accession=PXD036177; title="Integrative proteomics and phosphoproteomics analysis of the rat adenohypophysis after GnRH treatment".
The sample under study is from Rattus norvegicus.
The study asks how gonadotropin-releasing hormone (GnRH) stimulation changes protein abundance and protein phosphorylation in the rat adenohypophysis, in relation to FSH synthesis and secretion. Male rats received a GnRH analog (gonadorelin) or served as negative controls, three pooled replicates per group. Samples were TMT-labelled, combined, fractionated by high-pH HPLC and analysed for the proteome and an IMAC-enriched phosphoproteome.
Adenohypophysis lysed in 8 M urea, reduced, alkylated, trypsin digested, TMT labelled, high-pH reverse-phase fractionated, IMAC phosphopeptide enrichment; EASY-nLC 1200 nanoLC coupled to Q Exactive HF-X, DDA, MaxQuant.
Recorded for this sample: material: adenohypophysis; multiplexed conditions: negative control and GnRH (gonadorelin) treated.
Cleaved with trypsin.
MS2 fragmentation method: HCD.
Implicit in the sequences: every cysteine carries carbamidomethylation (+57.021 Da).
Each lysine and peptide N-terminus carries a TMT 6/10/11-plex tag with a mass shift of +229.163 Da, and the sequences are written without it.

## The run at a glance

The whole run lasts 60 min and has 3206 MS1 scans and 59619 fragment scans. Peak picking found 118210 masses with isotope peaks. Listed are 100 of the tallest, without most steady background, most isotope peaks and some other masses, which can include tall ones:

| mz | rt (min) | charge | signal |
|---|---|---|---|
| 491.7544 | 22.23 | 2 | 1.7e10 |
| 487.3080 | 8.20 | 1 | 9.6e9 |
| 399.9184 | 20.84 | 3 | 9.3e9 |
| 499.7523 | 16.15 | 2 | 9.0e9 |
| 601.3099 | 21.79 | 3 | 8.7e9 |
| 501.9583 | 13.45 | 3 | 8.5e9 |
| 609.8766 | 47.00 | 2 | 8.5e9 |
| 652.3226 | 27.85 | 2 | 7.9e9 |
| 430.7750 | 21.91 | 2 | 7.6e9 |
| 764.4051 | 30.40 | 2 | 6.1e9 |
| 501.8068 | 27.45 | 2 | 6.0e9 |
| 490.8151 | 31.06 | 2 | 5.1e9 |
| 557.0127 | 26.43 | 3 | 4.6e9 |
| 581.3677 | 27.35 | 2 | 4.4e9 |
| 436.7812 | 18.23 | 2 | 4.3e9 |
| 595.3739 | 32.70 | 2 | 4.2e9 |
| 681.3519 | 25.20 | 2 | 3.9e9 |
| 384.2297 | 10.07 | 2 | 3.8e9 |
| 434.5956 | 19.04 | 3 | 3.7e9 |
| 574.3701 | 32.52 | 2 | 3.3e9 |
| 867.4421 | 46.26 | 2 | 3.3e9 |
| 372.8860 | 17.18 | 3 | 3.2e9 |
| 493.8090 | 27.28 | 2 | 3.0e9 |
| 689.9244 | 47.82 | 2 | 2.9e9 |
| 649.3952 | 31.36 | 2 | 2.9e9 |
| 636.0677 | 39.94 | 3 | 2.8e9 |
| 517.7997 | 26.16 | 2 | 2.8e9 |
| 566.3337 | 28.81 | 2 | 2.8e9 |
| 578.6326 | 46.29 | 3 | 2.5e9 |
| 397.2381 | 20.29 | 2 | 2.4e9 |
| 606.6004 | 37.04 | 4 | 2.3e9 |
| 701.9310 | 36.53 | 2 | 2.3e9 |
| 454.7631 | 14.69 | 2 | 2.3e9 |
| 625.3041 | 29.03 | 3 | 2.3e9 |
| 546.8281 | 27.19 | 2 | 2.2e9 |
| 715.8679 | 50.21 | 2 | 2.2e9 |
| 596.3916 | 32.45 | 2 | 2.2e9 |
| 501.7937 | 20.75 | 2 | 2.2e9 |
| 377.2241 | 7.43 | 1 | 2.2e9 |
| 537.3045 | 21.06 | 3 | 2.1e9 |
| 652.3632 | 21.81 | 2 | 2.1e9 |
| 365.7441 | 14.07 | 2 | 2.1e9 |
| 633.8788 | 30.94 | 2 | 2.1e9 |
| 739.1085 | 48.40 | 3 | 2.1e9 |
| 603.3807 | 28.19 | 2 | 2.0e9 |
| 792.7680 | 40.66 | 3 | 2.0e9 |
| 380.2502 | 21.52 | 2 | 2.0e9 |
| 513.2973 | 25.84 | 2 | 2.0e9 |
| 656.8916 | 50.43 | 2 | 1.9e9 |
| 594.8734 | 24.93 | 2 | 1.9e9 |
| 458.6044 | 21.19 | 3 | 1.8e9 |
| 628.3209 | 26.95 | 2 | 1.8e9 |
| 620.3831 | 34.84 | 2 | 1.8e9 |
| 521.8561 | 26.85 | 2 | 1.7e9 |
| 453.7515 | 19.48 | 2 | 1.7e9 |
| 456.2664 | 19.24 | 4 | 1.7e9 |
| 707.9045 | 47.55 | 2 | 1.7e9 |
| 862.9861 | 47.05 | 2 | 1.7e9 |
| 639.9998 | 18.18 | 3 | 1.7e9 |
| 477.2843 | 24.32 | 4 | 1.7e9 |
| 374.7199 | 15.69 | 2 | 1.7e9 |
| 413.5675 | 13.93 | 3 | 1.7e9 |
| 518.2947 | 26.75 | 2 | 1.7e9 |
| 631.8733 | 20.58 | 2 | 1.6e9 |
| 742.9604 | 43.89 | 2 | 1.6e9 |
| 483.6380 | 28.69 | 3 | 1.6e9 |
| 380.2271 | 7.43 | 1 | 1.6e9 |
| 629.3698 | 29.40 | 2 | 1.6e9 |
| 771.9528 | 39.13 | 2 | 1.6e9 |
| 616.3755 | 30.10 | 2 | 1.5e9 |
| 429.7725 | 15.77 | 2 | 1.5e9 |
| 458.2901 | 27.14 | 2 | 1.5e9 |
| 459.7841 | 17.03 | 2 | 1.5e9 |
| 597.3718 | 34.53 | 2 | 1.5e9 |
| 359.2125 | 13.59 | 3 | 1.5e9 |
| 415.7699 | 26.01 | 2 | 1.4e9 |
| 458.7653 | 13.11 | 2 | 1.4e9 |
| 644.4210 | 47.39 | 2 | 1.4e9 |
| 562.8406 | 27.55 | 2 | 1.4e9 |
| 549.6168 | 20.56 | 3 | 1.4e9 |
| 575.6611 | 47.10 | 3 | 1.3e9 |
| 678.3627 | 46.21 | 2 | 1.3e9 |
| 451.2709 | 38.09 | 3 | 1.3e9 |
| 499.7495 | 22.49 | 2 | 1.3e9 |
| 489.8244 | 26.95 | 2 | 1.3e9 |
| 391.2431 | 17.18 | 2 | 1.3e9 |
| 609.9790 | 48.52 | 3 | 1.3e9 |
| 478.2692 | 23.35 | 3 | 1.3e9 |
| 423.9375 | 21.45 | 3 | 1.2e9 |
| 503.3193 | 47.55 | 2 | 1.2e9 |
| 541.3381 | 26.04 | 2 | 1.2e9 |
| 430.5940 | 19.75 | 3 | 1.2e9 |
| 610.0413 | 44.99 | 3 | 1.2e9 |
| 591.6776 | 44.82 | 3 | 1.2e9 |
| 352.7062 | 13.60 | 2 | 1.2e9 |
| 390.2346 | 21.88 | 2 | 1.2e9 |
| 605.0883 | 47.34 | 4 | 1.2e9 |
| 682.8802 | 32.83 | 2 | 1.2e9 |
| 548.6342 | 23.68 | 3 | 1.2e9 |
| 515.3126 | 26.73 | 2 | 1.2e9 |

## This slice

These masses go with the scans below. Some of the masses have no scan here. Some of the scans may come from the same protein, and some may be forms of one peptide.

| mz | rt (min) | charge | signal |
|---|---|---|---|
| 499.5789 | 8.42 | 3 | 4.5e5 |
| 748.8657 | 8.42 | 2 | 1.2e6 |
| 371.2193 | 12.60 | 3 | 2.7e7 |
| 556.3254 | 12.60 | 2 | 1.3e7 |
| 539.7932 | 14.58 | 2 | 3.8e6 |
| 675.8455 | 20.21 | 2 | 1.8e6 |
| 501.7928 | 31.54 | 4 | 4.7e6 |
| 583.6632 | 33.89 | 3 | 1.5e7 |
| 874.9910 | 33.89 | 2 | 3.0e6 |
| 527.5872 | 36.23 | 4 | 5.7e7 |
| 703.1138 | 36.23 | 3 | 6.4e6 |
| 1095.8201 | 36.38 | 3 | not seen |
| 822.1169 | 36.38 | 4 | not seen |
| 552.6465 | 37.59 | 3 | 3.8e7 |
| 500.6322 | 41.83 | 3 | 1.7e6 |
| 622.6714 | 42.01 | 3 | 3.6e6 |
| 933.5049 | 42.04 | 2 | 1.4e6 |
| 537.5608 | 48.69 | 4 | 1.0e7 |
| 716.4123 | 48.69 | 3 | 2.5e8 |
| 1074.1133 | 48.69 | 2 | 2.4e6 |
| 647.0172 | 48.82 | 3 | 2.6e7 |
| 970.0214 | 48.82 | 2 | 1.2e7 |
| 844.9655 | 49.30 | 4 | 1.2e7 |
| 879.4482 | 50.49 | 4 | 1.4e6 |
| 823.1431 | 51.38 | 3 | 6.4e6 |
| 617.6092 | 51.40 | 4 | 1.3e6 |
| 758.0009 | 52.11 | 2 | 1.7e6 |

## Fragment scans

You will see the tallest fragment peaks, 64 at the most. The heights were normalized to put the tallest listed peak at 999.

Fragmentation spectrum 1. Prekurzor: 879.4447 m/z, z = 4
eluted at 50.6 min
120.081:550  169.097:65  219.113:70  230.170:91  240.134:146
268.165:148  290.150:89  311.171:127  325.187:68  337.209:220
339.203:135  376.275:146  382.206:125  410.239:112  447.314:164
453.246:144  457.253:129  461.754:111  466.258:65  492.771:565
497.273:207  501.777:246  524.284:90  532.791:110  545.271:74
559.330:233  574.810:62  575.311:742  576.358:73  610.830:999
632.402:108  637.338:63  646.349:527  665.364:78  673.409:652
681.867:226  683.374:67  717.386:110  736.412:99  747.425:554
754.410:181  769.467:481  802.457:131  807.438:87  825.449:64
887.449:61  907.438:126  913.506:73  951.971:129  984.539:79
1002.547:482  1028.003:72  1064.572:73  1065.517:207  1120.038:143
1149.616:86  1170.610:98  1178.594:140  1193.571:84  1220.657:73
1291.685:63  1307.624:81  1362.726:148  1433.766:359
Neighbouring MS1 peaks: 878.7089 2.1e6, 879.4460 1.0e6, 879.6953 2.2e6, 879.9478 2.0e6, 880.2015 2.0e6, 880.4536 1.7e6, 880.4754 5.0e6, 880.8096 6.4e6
Best hit: SLEPLPSSGTDFGALGEEAEFVEVEPEAK and a sodium ion in place of a proton (+21.982 Da), position not fixed by the fragments
Estimated confidence: 40%
Runners-up: none
From: Sorting and assembly machinery component 50 homolog (Samm50, Q6AXV4), if the peptide is right
Matched peaks: 376.275: y1 | 447.314: y2 | 576.358: y3 | 673.409: y4 | 337.209: y4++ | 802.457: y5 | 907.438: y14++ | 1028.003: y17++ | 559.330: b3 | 769.467: b5 | 120.081: F immonium | 230.170: tag ion

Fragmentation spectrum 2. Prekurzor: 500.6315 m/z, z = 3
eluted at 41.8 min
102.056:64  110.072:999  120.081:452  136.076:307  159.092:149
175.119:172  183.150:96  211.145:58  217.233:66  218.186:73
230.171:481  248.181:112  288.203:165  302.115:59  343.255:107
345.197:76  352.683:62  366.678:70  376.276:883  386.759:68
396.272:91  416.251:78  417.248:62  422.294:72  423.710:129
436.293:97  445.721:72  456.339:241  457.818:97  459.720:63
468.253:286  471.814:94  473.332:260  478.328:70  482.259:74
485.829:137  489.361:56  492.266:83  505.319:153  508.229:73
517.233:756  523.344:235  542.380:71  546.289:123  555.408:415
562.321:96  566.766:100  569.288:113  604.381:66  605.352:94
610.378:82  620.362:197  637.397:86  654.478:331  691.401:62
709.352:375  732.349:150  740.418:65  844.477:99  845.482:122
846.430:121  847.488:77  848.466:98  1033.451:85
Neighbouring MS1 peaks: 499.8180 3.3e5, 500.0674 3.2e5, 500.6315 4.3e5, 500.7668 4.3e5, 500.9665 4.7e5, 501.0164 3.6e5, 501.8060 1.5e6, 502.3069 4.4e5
Best hit: LLVVHYEELR
Estimated confidence: 99%
Runners-up: none
From: Sialate:O-sulfotransferase 1 (Wscd1, Q505J3)
Matched peaks: 175.119: y1 | 288.203: y2 | 417.248: y3 | 546.289: y4 | 709.352: y5 | 423.710: y6++ | 343.255: b1 | 456.339: b2 | 555.408: b3 | 654.478: b4 | 396.272: b5++ | 102.056: E immonium | 110.072: H immonium | 136.076: Y immonium | 230.171: tag ion

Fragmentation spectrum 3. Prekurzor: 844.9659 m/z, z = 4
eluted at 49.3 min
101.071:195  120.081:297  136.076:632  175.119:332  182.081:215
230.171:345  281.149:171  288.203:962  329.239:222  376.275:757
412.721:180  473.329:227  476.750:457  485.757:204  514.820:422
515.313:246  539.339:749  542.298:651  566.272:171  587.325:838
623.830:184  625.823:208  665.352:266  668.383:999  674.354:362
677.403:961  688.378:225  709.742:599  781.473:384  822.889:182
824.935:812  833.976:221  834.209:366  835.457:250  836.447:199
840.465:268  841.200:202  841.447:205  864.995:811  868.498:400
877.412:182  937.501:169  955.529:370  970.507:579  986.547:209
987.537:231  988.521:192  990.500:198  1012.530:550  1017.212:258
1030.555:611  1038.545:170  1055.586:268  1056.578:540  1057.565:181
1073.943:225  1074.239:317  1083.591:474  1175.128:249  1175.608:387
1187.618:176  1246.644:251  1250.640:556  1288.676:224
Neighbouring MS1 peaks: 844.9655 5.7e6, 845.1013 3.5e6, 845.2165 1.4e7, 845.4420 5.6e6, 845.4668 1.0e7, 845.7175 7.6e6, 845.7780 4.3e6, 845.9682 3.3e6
Best hit: VLTLSERPLDFLDLERPPPTPQSEEIR
Estimated confidence: 90%
Runners-up: none
From: Mitochondrial fission factor (Mff, Q4KM98)
Matched peaks: 175.119: y1 | 288.203: y2 | 1250.640: y11 | 625.823: y11++ | 824.935: y14++ | 1012.530: y17++ | 329.239: b1 | 514.820: b7++ | 677.403: b10++ | 864.995: b13++ | 709.742: b16+++ | 987.537: b24+++ | 1030.555: b25+++ | 1055.586: b16-NH3++ | 101.071: Q immonium | 120.081: F immonium | 230.171: tag ion

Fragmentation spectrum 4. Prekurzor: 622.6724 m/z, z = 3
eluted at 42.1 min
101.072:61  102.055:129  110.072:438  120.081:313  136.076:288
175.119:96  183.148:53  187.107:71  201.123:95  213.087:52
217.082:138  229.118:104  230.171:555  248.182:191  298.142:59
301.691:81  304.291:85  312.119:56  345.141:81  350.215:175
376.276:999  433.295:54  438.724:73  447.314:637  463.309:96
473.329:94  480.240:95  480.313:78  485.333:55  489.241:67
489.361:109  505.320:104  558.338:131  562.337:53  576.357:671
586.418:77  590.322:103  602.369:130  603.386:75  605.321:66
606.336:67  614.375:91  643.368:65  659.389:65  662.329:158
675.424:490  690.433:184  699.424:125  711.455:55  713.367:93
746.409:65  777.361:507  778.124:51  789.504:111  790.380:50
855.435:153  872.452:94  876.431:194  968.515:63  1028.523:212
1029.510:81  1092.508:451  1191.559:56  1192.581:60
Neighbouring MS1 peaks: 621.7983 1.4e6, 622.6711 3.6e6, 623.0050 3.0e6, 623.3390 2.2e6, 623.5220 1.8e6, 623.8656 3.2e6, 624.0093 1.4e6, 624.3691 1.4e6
Best hit: M[Oxidation]LDGDVTDVVEAK
Estimated confidence: 99%
Runners-up: none
From: Proprotein convertase subtilisin/kexin type 6 (Pcsk6, Q63415)
Matched peaks: 376.276: y1 | 447.314: y2 | 576.357: y3 | 675.424: y4 | 605.321: b3 | 662.329: b4 | 777.361: b5 | 876.431: b6 | 1092.508: b8 | 1191.559: b9 | 558.338: y3-H2O | 713.367: b5-CH4SO | 201.123: int(VT) | 217.082: int(TD) | 229.118: int(LD) | 102.055: E immonium | 230.171: tag ion

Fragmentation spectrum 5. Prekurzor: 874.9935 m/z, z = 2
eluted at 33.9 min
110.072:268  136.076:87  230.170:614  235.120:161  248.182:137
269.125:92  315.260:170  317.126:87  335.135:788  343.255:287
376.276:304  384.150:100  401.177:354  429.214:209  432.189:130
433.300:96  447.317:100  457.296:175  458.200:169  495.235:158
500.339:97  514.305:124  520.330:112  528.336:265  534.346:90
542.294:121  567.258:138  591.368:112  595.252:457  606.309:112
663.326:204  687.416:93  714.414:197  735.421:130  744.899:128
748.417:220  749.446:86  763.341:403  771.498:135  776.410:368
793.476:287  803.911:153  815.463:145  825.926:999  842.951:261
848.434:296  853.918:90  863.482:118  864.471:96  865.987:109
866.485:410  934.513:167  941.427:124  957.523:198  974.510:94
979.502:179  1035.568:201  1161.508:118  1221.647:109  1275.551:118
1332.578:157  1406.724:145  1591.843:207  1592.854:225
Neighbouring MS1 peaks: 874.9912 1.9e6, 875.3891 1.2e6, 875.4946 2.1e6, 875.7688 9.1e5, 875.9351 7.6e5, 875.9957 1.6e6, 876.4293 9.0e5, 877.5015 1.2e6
Best hit: INAWTAQSNSAK
Estimated confidence: 99%
Runners-up: none
From: Lactadherin (Mfge8, P70490)
Matched peaks: 376.276: y1 | 447.317: y2 | 534.346: y3 | 735.421: y5 | 863.482: y6 | 934.513: y7 | 1035.568: y8 | 1221.647: y9 | 1406.724: y11 | 343.255: b1 | 457.296: b2 | 528.336: b3 | 714.414: b4 | 815.463: b5 | 315.260: a1 | 500.339: a3 | 865.987: p-H2O++ | 866.485: p-NH3++ | 401.177: int(AQSN) | 230.170: tag ion

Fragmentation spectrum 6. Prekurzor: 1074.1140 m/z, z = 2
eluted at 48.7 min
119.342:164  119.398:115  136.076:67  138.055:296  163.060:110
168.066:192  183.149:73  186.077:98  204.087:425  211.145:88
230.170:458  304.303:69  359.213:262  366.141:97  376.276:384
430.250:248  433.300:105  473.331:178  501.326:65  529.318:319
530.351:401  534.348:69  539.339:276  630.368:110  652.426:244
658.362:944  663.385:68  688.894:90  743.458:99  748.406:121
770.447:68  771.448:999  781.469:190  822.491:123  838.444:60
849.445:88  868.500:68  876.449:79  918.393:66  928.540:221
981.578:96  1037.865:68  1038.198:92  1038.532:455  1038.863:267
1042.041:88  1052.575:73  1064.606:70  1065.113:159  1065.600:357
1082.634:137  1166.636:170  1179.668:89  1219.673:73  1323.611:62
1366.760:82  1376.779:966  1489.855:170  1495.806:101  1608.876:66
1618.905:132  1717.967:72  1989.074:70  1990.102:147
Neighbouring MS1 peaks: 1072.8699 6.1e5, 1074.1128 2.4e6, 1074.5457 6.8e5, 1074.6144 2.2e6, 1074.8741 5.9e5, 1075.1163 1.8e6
Best hit: EAVELPLTHFELYK
Estimated confidence: 99%
Runners-up: none
From: 26S proteasome regulatory subunit 6B (Psmc4, Q63570)
Matched peaks: 376.276: y1 | 539.339: y2 | 652.426: y3 | 781.469: y4 | 928.540: y5 | 1065.600: y6 | 1166.636: y7 | 1376.779: y9 | 688.894: y9++ | 1489.855: y10 | 1618.905: y11 | 1717.967: y12 | 359.213: b1 | 430.250: b2 | 529.318: b3 | 658.362: b4 | 771.448: b5 | 868.500: b6 | 981.578: b7 | 1082.634: b8 | 1219.673: b9 | 1366.760: b10 | 1495.806: b11 | 748.406: b11++ | 1608.876: b12 | 1064.606: b8-H2O | 501.326: a3 | 630.368: a4 | 1065.113: p-H2O++ | 183.149: int(LP-CO) | 211.145: int(LP) | 136.076: Y immonium | 230.170: tag ion

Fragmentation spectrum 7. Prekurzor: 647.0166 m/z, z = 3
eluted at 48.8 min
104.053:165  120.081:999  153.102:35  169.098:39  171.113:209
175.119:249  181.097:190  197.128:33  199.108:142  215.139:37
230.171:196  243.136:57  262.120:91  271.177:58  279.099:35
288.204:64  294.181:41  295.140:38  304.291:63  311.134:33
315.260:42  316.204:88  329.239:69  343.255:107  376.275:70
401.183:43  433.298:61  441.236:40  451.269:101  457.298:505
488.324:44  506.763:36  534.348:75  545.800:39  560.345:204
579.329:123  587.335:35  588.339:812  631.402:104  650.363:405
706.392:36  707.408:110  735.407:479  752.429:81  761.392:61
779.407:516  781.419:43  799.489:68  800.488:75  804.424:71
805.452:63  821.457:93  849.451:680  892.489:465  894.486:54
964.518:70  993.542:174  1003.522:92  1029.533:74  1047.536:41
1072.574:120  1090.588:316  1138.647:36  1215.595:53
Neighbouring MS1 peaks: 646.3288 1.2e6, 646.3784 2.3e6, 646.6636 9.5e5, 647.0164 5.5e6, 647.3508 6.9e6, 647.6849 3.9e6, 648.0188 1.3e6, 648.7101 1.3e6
Best hit: INMFNPTLEAQYIR
Estimated confidence: 99%
Runners-up: none
From: Lactadherin (Mfge8, P70490)
Matched peaks: 175.119: y1 | 288.204: y2 | 451.269: y3 | 579.329: y4 | 650.363: y5 | 779.407: y6 | 892.489: y7 | 993.542: y8 | 1090.588: y9 | 545.800: y9++ | 343.255: b1 | 457.298: b2 | 588.339: b3 | 735.407: b4 | 849.451: b5 | 271.177: y2-NH3 | 761.392: y6-H2O | 1072.574: y9-H2O | 1029.533: b7-H2O | 315.260: a1 | 560.345: a3 | 707.408: a4 | 821.457: a5 | 171.113: int(PT-CO) | 181.097: int(PT-H2O) | 197.128: int(TL-H2O) | 199.108: int(PT) | 215.139: int(TL) | 243.136: int(LE) | 262.120: int(FN) | 441.236: int(PTLE) | 104.053: M immonium | 120.081: F immonium | 230.171: tag ion

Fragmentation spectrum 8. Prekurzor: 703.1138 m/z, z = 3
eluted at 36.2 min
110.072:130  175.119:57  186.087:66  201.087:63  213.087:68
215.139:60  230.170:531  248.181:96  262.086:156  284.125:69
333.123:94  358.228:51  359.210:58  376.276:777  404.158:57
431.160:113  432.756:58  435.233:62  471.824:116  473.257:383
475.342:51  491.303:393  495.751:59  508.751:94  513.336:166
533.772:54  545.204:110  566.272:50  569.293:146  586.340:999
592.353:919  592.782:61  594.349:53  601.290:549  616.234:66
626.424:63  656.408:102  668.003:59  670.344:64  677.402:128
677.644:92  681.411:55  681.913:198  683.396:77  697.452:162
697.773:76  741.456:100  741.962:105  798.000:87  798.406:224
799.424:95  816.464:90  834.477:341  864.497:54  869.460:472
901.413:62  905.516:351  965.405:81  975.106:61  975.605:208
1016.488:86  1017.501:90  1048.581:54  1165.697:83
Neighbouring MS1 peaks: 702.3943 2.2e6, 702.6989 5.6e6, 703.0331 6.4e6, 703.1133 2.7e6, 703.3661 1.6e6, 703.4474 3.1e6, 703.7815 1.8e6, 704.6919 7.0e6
Best hit: ELLKPNASVALHK
Estimated confidence: 99%
Runners-up: none
From: 26S proteasome regulatory subunit 6B (Psmc4, Q63570)
Matched peaks: 376.276: y1 | 513.336: y2 | 626.424: y3 | 697.452: y4 | 1165.697: y9 | 359.210: b1 | 471.824: b4++ | 656.408: b8++ | 741.456: b10++ | 798.000: b11++ | 110.072: H immonium | 230.170: tag ion | 741.962: b10++ M+1

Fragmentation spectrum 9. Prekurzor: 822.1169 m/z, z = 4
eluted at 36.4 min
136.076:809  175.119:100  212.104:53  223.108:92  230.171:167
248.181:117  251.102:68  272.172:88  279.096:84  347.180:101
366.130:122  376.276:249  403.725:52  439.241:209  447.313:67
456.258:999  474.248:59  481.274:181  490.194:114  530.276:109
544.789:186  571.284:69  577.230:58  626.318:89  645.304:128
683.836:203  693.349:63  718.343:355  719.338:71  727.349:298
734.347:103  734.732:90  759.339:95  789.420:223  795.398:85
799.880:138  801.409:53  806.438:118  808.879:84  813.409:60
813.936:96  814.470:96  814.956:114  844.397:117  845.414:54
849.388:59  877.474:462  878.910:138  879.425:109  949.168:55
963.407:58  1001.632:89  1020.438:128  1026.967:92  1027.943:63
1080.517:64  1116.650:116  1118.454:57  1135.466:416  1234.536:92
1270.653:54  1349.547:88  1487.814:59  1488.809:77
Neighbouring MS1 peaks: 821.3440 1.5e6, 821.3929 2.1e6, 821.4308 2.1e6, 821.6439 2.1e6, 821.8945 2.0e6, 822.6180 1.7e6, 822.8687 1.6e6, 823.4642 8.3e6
Best hit: NHPDLAPNYDSYASYDVNGNDYDPSPR
Estimated confidence: 90%
Runners-up: none
From: Proprotein convertase subtilisin/kexin type 6 (Pcsk6, Q63415)
Matched peaks: 175.119: y1 | 272.172: y2 | 456.258: y4 | 571.284: y5 | 734.347: y6 | 963.407: y8 | 1020.438: y9 | 481.274: b2 | 693.349: b4 | 347.180: b4++ | 806.438: b5 | 403.725: b5++ | 877.474: b6 | 439.241: b6++ | 544.789: b8++ | 626.318: b9++ | 683.836: b10++ | 727.349: b11++ | 808.879: b12++ | 844.397: b13++ | 1026.967: b16++ | 789.420: b5-NH3 | 718.343: b11-H2O++ | 799.880: b12-H2O++ | 878.910: b14-H2O++ | 212.104: int(PN) | 223.108: int(SY-CO) | 251.102: int(SY) | 279.096: int(YD) | 366.130: int(YDS) | 490.194: int(PNYD) | 577.230: int(PNYDS) | 136.076: Y immonium | 230.171: tag ion

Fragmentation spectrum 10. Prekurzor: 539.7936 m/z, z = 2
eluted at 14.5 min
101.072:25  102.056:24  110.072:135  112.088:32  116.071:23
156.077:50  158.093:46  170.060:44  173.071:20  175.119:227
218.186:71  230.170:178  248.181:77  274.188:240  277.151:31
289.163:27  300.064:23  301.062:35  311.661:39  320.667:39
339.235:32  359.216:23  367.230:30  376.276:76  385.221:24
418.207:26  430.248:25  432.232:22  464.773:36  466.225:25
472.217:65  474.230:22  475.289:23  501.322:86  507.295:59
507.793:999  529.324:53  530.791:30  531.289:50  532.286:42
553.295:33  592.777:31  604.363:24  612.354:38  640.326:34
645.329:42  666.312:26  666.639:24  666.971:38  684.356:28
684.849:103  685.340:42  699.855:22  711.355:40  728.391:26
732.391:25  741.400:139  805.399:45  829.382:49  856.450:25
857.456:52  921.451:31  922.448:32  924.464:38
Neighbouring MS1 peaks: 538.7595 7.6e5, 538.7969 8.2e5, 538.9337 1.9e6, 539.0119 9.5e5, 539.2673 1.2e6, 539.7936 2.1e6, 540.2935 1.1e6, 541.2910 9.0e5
Best hit: EAVM[Oxidation]EVR
Estimated confidence: 98%
Runners-up: none
From: Sec1 family domain containing 2 (Scfd2, Q5U2R9)
Matched peaks: 175.119: y1 | 274.188: y2 | 359.216: b1 | 430.248: b2 | 529.324: b3 | 805.399: b5 | 158.093: y1-NH3 | 385.221: y3-H2O | 612.354: b4-CH4SO | 741.400: b5-CH4SO | 501.322: a3 | 507.793: p-CH4SO++ | 530.791: p-H2O++ | 531.289: p-NH3++ | 102.056: E immonium | 112.088: R-NH3 immonium | 230.170: tag ion

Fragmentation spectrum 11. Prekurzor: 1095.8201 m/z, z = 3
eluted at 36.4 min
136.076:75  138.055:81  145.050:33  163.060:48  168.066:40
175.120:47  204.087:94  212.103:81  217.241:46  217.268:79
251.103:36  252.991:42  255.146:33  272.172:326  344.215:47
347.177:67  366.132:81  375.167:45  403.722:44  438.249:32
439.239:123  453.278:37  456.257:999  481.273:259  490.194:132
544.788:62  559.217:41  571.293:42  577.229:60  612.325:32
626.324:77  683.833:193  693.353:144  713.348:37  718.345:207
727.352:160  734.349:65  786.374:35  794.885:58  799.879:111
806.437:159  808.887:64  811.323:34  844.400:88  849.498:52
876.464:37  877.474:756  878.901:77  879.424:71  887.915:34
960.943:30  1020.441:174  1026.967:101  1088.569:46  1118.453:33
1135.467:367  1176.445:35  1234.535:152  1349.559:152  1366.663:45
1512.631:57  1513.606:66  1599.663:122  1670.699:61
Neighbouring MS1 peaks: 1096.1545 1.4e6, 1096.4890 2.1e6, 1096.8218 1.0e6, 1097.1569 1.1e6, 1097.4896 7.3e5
Same neutral mass as scan 9, in a different charge state and at about the same time. Shared peaks include that scan's b12++, b13++, b16++, y1, y2, y4, y6 and y9.
Best hit: NHPDLAPNYDSYASYDVNGNDYDPSPR
Estimated confidence: 90%
Runners-up: none
From: Proprotein convertase subtilisin/kexin type 6 (Pcsk6, Q63415)
Matched peaks: 175.120: y1 | 272.172: y2 | 456.257: y4 | 734.349: y6 | 1020.441: y9 | 344.215: b1 | 481.273: b2 | 693.353: b4 | 347.177: b4++ | 806.437: b5 | 403.722: b5++ | 877.474: b6 | 439.239: b6++ | 1088.569: b8 | 544.788: b8++ | 626.324: b9++ | 1366.663: b10 | 683.833: b10++ | 727.352: b11++ | 808.887: b12++ | 844.400: b13++ | 887.915: b14++ | 1026.967: b16++ | 255.146: y2-NH3 | 438.249: y4-H2O | 718.345: b11-H2O++ | 799.879: b12-H2O++ | 960.943: b15-NH3++ | 453.278: a2 | 212.103: int(PN) | 251.103: int(SY) | 366.132: int(YDS) | 375.167: int(PNY) | 490.194: int(PNYD) | 577.229: int(PNYDS) | 136.076: Y immonium

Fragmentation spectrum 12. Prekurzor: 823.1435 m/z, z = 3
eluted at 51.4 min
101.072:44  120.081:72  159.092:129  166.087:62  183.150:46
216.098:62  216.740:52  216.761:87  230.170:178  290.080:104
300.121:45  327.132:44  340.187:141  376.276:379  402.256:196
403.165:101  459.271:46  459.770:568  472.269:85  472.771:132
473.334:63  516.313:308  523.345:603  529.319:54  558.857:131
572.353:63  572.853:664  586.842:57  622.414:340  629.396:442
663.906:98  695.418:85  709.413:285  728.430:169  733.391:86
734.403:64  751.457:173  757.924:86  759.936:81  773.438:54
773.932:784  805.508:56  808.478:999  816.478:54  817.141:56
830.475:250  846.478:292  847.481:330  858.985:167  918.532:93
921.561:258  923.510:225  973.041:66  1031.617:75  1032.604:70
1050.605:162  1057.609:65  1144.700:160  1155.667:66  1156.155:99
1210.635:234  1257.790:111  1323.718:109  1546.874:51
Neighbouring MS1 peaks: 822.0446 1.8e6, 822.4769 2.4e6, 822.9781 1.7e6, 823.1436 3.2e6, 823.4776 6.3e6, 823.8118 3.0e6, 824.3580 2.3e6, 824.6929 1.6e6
Best hit: TKDDIIICEIGEVFK
Estimated confidence: 99%
Runners-up: none
From: Sorting and assembly machinery component 50 homolog (Samm50, Q6AXV4)
Matched peaks: 376.276: y1 | 523.345: y2 | 622.414: y3 | 751.457: y4 | 808.478: y5 | 921.561: y6 | 1050.605: y7 | 1210.635: y8 | 1323.718: y9 | 402.256: b3++ | 918.532: b4 | 459.770: b4++ | 1031.617: b5 | 516.313: b5++ | 1144.700: b6 | 572.853: b6++ | 1257.790: b7 | 629.396: b7++ | 709.413: b8++ | 773.932: b9++ | 830.475: b10++ | 858.985: b11++ | 923.510: b12++ | 973.041: b13++ | 1032.604: y7-H2O | 817.141: p-H2O+++ | 290.080: int(CE) | 403.165: int(ICE) | 120.081: F immonium | 230.170: tag ion

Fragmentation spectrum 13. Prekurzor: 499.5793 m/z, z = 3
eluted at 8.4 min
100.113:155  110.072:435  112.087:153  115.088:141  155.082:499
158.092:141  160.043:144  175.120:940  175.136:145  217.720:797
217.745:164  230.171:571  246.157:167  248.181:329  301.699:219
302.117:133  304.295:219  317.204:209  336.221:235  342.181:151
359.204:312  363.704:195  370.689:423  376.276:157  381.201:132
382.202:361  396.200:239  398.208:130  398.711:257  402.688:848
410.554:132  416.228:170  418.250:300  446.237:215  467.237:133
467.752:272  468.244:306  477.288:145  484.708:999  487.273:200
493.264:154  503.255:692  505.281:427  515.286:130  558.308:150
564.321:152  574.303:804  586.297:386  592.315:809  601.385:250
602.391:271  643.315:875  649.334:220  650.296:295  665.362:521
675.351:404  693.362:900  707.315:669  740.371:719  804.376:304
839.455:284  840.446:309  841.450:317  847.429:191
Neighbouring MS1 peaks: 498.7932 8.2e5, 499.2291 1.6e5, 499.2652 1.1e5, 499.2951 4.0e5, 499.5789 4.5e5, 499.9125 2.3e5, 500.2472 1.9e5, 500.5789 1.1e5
Best hit: STSSTPGM[Oxidation]GSPSR
Estimated confidence: 99%
Runners-up: none
From: PPFIA binding protein 1 (Ppfibp1, A0A8I6ATF2)
Matched peaks: 175.120: y1 | 359.204: y3 | 446.237: y4 | 503.255: y5 | 650.296: y6 | 707.315: y7 | 804.376: y8 | 402.688: y8++ | 317.204: b1 | 418.250: b2 | 505.281: b3 | 592.315: b4 | 693.362: b5 | 847.429: b7 | 158.092: y1-NH3 | 342.181: y3-NH3 | 586.297: y6-CH4SO | 643.315: y7-CH4SO | 740.371: y8-CH4SO | 370.689: y8-CH4SO++ | 487.273: b3-H2O | 574.303: b4-H2O | 675.351: b5-H2O | 477.288: a3 | 564.321: a4 | 155.082: int(PG) | 302.117: int(PGM[Oxidation]) | 112.087: R-NH3 immonium | 230.171: tag ion

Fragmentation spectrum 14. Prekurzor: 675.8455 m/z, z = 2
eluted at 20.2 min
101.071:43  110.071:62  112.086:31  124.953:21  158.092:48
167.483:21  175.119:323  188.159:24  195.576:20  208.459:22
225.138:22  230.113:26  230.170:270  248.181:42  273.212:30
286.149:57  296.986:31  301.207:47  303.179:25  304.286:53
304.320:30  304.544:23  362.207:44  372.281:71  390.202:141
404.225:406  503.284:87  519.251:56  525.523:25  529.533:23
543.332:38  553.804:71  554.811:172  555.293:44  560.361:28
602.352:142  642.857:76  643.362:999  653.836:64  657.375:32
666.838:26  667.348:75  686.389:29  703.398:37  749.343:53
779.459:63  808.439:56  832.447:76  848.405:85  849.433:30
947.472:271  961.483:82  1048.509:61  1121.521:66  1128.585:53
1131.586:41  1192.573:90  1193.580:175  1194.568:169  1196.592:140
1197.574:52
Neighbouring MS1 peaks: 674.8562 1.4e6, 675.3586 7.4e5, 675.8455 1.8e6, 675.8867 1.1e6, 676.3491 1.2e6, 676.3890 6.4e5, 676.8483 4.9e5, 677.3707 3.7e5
Best hit: CLVTEDTQR
Estimated confidence: 90%
Runners-up: none
From: Lactadherin (Mfge8, P70490)
Matched peaks: 175.119: y1 | 303.179: y2 | 404.225: y3 | 519.251: y4 | 749.343: y6 | 848.405: y7 | 961.483: y8 | 390.202: b1 | 503.284: b2 | 602.352: b3 | 703.398: b4 | 832.447: b5 | 947.472: b6 | 1048.509: b7 | 158.092: y1-NH3 | 286.149: y2-NH3 | 362.207: a1 | 666.838: p-H2O++ | 101.071: Q immonium | 112.086: R-NH3 immonium | 230.170: tag ion

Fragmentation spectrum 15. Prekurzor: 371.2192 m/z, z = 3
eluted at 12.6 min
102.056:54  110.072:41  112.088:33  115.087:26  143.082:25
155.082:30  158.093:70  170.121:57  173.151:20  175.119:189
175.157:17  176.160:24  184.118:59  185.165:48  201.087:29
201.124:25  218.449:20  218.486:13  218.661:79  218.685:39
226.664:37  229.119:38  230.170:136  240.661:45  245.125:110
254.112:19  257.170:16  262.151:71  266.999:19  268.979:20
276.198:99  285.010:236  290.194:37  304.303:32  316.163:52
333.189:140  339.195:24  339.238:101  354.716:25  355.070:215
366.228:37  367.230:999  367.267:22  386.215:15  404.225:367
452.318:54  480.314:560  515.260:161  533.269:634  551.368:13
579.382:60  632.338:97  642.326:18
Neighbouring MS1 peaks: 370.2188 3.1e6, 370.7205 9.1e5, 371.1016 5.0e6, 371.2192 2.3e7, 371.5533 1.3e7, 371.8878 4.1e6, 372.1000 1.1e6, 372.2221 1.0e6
Best hit: HLVEAASR
Estimated confidence: 99%
Runners-up: none
From: Sec1 family domain containing 2 (Scfd2, Q5U2R9)
Matched peaks: 175.119: y1 | 262.151: y2 | 333.189: y3 | 404.225: y4 | 533.269: y5 | 632.338: y6 | 367.230: b1 | 184.118: b1++ | 480.314: b2 | 240.661: b2++ | 579.382: b3 | 290.194: b3++ | 354.716: b4++ | 158.093: y1-NH3 | 245.125: y2-NH3 | 316.163: y3-NH3 | 386.215: y4-H2O | 515.260: y5-H2O | 339.238: a1 | 452.318: a2 | 115.087: int(AA-CO) | 143.082: int(AA) | 201.087: int(EA) | 201.124: int(VE-CO) | 229.119: int(VE) | 102.056: E immonium | 110.072: H immonium | 112.088: R-NH3 immonium | 230.170: tag ion

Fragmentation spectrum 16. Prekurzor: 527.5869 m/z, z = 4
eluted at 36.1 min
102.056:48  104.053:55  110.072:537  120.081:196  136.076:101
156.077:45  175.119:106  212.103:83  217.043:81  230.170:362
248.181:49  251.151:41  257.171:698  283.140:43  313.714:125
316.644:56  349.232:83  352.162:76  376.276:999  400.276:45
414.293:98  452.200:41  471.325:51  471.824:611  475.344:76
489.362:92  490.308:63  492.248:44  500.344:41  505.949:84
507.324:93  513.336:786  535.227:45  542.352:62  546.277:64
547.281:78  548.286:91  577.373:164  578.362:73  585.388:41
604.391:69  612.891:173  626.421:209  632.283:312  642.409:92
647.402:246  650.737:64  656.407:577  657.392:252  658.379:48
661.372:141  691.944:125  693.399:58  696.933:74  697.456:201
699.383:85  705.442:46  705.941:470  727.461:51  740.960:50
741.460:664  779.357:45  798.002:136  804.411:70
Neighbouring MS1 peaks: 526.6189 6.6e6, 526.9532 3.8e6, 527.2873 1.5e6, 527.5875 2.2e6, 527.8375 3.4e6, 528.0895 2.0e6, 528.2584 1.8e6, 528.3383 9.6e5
The same neutral mass as scan 8, in a different charge state and at about the same time. Shared peaks include scan 8's b4++, b8++, b10++, b11++, y1, y2, y3 and y4.
Best hit: ELLKPNASVALHK
Estimated confidence: 99%
Runners-up: none
From: 26S proteasome regulatory subunit 6B (Psmc4, Q63570)
Matched peaks: 376.276: y1 | 513.336: y2 | 257.171: y2++ | 626.421: y3 | 313.714: y3++ | 697.456: y4 | 349.232: y4++ | 585.388: b3 | 471.824: b4++ | 577.373: b6++ | 612.891: b7++ | 656.407: b8++ | 705.941: b9++ | 741.460: b10++ | 798.002: b11++ | 647.402: b8-H2O++ | 696.933: b9-H2O++ | 212.103: int(PN) | 251.151: int(LH) | 283.140: int(PNA) | 102.056: E immonium | 110.072: H immonium | 230.170: tag ion

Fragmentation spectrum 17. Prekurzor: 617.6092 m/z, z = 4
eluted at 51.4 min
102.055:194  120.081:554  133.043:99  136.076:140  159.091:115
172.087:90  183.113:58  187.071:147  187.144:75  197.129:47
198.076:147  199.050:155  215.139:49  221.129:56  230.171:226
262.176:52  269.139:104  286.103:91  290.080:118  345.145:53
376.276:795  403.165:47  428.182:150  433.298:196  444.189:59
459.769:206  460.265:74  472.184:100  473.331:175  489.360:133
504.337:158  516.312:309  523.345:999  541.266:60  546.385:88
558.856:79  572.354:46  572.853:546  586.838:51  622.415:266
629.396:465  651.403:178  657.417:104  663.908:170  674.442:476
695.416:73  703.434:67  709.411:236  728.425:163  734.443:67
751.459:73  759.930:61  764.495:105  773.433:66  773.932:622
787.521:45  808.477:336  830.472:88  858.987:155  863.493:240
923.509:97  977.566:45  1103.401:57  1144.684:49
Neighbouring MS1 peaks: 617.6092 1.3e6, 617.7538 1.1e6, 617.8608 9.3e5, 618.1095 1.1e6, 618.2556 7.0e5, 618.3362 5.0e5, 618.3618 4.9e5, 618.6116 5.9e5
The same neutral mass as scan 12, at another charge and at about the same time. Shared peaks include scan 12's b10++, b11++, b12++, y1, y2, y3, y4 and y5.
Best hit: TKDDIIICEIGEVFK
Estimated confidence: 99%
Runners-up: none
From: Sorting and assembly machinery component 50 homolog (Samm50, Q6AXV4)
Matched peaks: 376.276: y1 | 523.345: y2 | 262.176: y2++ | 622.415: y3 | 751.459: y4 | 808.477: y5 | 459.769: b4++ | 516.312: b5++ | 572.853: b6++ | 629.396: b7++ | 709.411: b8++ | 773.932: b9++ | 830.472: b10++ | 858.987: b11++ | 923.509: b12++ | 187.071: int(GE) | 290.080: int(CE) | 403.165: int(ICE) | 102.055: E immonium | 120.081: F immonium | 133.043: C(cam) immonium | 230.171: tag ion

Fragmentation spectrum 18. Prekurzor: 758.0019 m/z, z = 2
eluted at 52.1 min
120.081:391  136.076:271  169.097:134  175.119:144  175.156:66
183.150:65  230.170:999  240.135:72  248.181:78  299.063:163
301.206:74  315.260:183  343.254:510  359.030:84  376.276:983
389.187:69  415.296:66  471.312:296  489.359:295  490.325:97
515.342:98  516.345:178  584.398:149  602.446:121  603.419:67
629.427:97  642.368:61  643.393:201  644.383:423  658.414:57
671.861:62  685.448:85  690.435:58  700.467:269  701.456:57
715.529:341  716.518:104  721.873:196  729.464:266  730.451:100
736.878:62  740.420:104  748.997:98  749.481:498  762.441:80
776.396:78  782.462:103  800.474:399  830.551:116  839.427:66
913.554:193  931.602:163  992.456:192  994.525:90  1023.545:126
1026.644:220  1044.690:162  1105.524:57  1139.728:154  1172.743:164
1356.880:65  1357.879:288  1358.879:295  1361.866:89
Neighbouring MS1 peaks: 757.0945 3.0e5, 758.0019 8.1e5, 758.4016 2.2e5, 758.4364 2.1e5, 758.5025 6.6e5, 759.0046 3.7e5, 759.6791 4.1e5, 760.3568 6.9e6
Best hit: LQLTDLLIK
Estimated confidence: 99%
Runners-up: none
From: Triple functional domain protein (Trio, F1M0Z1)
Matched peaks: 376.276: y1 | 489.359: y2 | 602.446: y3 | 715.529: y4 | 830.551: y5 | 931.602: y6 | 1044.690: y7 | 1172.743: y8 | 343.254: b1 | 471.312: b2 | 584.398: b3 | 685.448: b4 | 800.474: b5 | 913.554: b6 | 1026.644: b7 | 1139.728: b8 | 782.462: b5-H2O | 315.260: a1 | 748.997: p-H2O++ | 749.481: p-NH3++ | 230.170: tag ion

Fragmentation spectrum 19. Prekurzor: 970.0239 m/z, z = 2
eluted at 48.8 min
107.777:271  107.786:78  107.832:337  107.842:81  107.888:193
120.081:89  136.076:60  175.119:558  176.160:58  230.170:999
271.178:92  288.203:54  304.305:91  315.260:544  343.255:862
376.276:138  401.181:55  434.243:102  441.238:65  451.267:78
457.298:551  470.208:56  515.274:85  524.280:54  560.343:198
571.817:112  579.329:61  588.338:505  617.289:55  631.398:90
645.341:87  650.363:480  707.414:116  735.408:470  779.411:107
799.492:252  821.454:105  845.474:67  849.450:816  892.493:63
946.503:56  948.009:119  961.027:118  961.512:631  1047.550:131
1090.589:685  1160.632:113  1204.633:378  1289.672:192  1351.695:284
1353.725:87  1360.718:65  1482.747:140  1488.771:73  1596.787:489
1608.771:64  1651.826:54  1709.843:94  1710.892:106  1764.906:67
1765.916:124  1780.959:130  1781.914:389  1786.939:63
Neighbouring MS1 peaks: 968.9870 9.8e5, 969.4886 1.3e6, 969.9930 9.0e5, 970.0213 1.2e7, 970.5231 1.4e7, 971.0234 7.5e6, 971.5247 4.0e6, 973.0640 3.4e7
The same neutral mass as scan 7, in a different charge state and at about the same time. Shared peaks include that scan's y1, y2, y3, y4, y5, y6, y7 and y9.
Best hit: INMFNPTLEAQYIR
Estimated confidence: 99%
Runners-up: none
From: Lactadherin (Mfge8, P70490)
Matched peaks: 175.119: y1 | 288.203: y2 | 451.267: y3 | 579.329: y4 | 650.363: y5 | 779.411: y6 | 892.493: y7 | 1090.589: y9 | 1204.633: y10 | 1351.695: y11 | 1482.747: y12 | 1596.787: y13 | 343.255: b1 | 457.298: b2 | 588.338: b3 | 735.408: b4 | 849.450: b5 | 946.503: b6 | 1047.550: b7 | 1160.632: b8 | 1289.672: b9 | 1360.718: b10 | 1488.771: b11 | 1651.826: b12 | 1764.906: b13 | 271.178: y2-NH3 | 434.243: y3-NH3 | 315.260: a1 | 560.343: a3 | 707.414: a4 | 821.454: a5 | 961.512: p-NH3++ | 441.238: int(PTLE) | 120.081: F immonium | 136.076: Y immonium | 230.170: tag ion | 1765.916: b13 M+1

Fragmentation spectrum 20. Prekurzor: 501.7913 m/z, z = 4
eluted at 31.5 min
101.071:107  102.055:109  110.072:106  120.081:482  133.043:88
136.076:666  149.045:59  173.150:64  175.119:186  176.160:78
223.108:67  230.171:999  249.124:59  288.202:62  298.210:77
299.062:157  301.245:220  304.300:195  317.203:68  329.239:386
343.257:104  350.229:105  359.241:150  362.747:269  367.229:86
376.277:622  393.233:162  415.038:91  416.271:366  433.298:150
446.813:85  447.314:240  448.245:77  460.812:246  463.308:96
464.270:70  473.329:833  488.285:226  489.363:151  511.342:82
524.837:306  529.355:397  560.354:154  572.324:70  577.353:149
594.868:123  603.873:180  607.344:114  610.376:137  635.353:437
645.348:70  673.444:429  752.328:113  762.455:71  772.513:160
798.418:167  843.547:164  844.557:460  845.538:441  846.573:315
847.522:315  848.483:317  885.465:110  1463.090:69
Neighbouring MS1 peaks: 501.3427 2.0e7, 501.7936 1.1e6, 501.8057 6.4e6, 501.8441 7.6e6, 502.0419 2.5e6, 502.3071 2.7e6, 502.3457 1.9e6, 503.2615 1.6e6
Best hit: HKPVQASYFEALR
Estimated confidence: 99%
Runners-up: none
From: Diphosphoinositol polyphosphate phosphohydrolase 1 (Nudt3, Q566C7)
Matched peaks: 175.119: y1 | 288.202: y2 | 359.241: y3 | 488.285: y4 | 635.353: y5 | 798.418: y6 | 367.229: b1 | 362.747: b2++ | 460.812: b4++ | 524.837: b5++ | 350.229: b5+++ | 560.354: b6++ | 603.873: b7++ | 594.868: b7-H2O++ | 101.071: Q immonium | 102.055: E immonium | 110.072: H immonium | 120.081: F immonium | 136.076: Y immonium | 230.171: tag ion

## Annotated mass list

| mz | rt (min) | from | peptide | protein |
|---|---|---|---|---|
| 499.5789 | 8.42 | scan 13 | STSSTPGM[Oxidation]GSPSR | Ppfibp1 |
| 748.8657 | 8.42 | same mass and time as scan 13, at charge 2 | STSSTPGM[Oxidation]GSPSR | Ppfibp1 |
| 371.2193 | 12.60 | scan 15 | HLVEAASR | Scfd2 |
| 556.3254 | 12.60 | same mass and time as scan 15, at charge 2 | HLVEAASR | Scfd2 |
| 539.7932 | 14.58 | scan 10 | EAVM[Oxidation]EVR | Scfd2 |
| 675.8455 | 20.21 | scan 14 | CLVTEDTQR | Mfge8 |
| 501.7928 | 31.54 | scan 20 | HKPVQASYFEALR | Nudt3 |
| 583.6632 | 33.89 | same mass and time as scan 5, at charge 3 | INAWTAQSNSAK | Mfge8 |
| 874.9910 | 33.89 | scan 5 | INAWTAQSNSAK | Mfge8 |
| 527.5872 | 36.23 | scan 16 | ELLKPNASVALHK | Psmc4 |
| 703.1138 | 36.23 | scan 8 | ELLKPNASVALHK | Psmc4 |
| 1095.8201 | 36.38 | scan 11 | NHPDLAPNYDSYASYDVNGNDYDPSPR | Pcsk6 |
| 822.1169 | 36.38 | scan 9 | NHPDLAPNYDSYASYDVNGNDYDPSPR | Pcsk6 |
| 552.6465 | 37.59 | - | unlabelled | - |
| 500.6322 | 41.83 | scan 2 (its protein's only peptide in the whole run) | LLVVHYEELR | Wscd1 (rests on one peptide) |
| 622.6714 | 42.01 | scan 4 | M[Oxidation]LDGDVTDVVEAK | Pcsk6 |
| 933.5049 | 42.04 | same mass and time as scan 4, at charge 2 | M[Oxidation]LDGDVTDVVEAK | Pcsk6 |
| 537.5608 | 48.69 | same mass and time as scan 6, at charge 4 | EAVELPLTHFELYK | Psmc4 |
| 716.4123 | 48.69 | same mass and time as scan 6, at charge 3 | EAVELPLTHFELYK | Psmc4 |
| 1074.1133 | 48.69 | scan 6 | EAVELPLTHFELYK | Psmc4 |
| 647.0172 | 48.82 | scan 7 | INMFNPTLEAQYIR | Mfge8 |
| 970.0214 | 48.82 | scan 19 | INMFNPTLEAQYIR | Mfge8 |
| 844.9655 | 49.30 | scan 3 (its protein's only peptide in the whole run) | VLTLSERPLDFLDLERPPPTPQSEEIR | Mff (rests on one peptide) |
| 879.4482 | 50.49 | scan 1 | SLEPLPSSGTDFGALGEEAEFVEVEPEAK with a sodium ion in place of a proton (+21.982 Da) (unlocalised) (only a guess) | Samm50, if the peptide is right |
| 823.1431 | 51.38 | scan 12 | TKDDIIICEIGEVFK | Samm50 |
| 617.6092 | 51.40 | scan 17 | TKDDIIICEIGEVFK | Samm50 |
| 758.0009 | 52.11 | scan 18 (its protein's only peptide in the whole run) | LQLTDLLIK | Trio (rests on one peptide) |

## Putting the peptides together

- Scans 4, 9 and 11: 2 peptides of Proprotein convertase subtilisin/kexin type 6 (Pcsk6, Q63415). These scans cover residues 192-218 and 259-271 of its 937 residues.
- Scans 5, 7, 14 and 19: 3 peptides of Lactadherin (Mfge8, P70490). These scans cover residues 79-87, 235-248 and 317-328 of its 427 residues.
- Scans 6, 8 and 16: 2 peptides of 26S proteasome regulatory subunit 6B (Psmc4, Q63570). These scans cover residues 122-134 and 179-192 of its 418 residues.
- Scans 10 and 15: 2 peptides of Sec1 family domain containing 2 (Scfd2, Q5U2R9). These scans cover residues 354-360 and 362-369 of its 684 residues.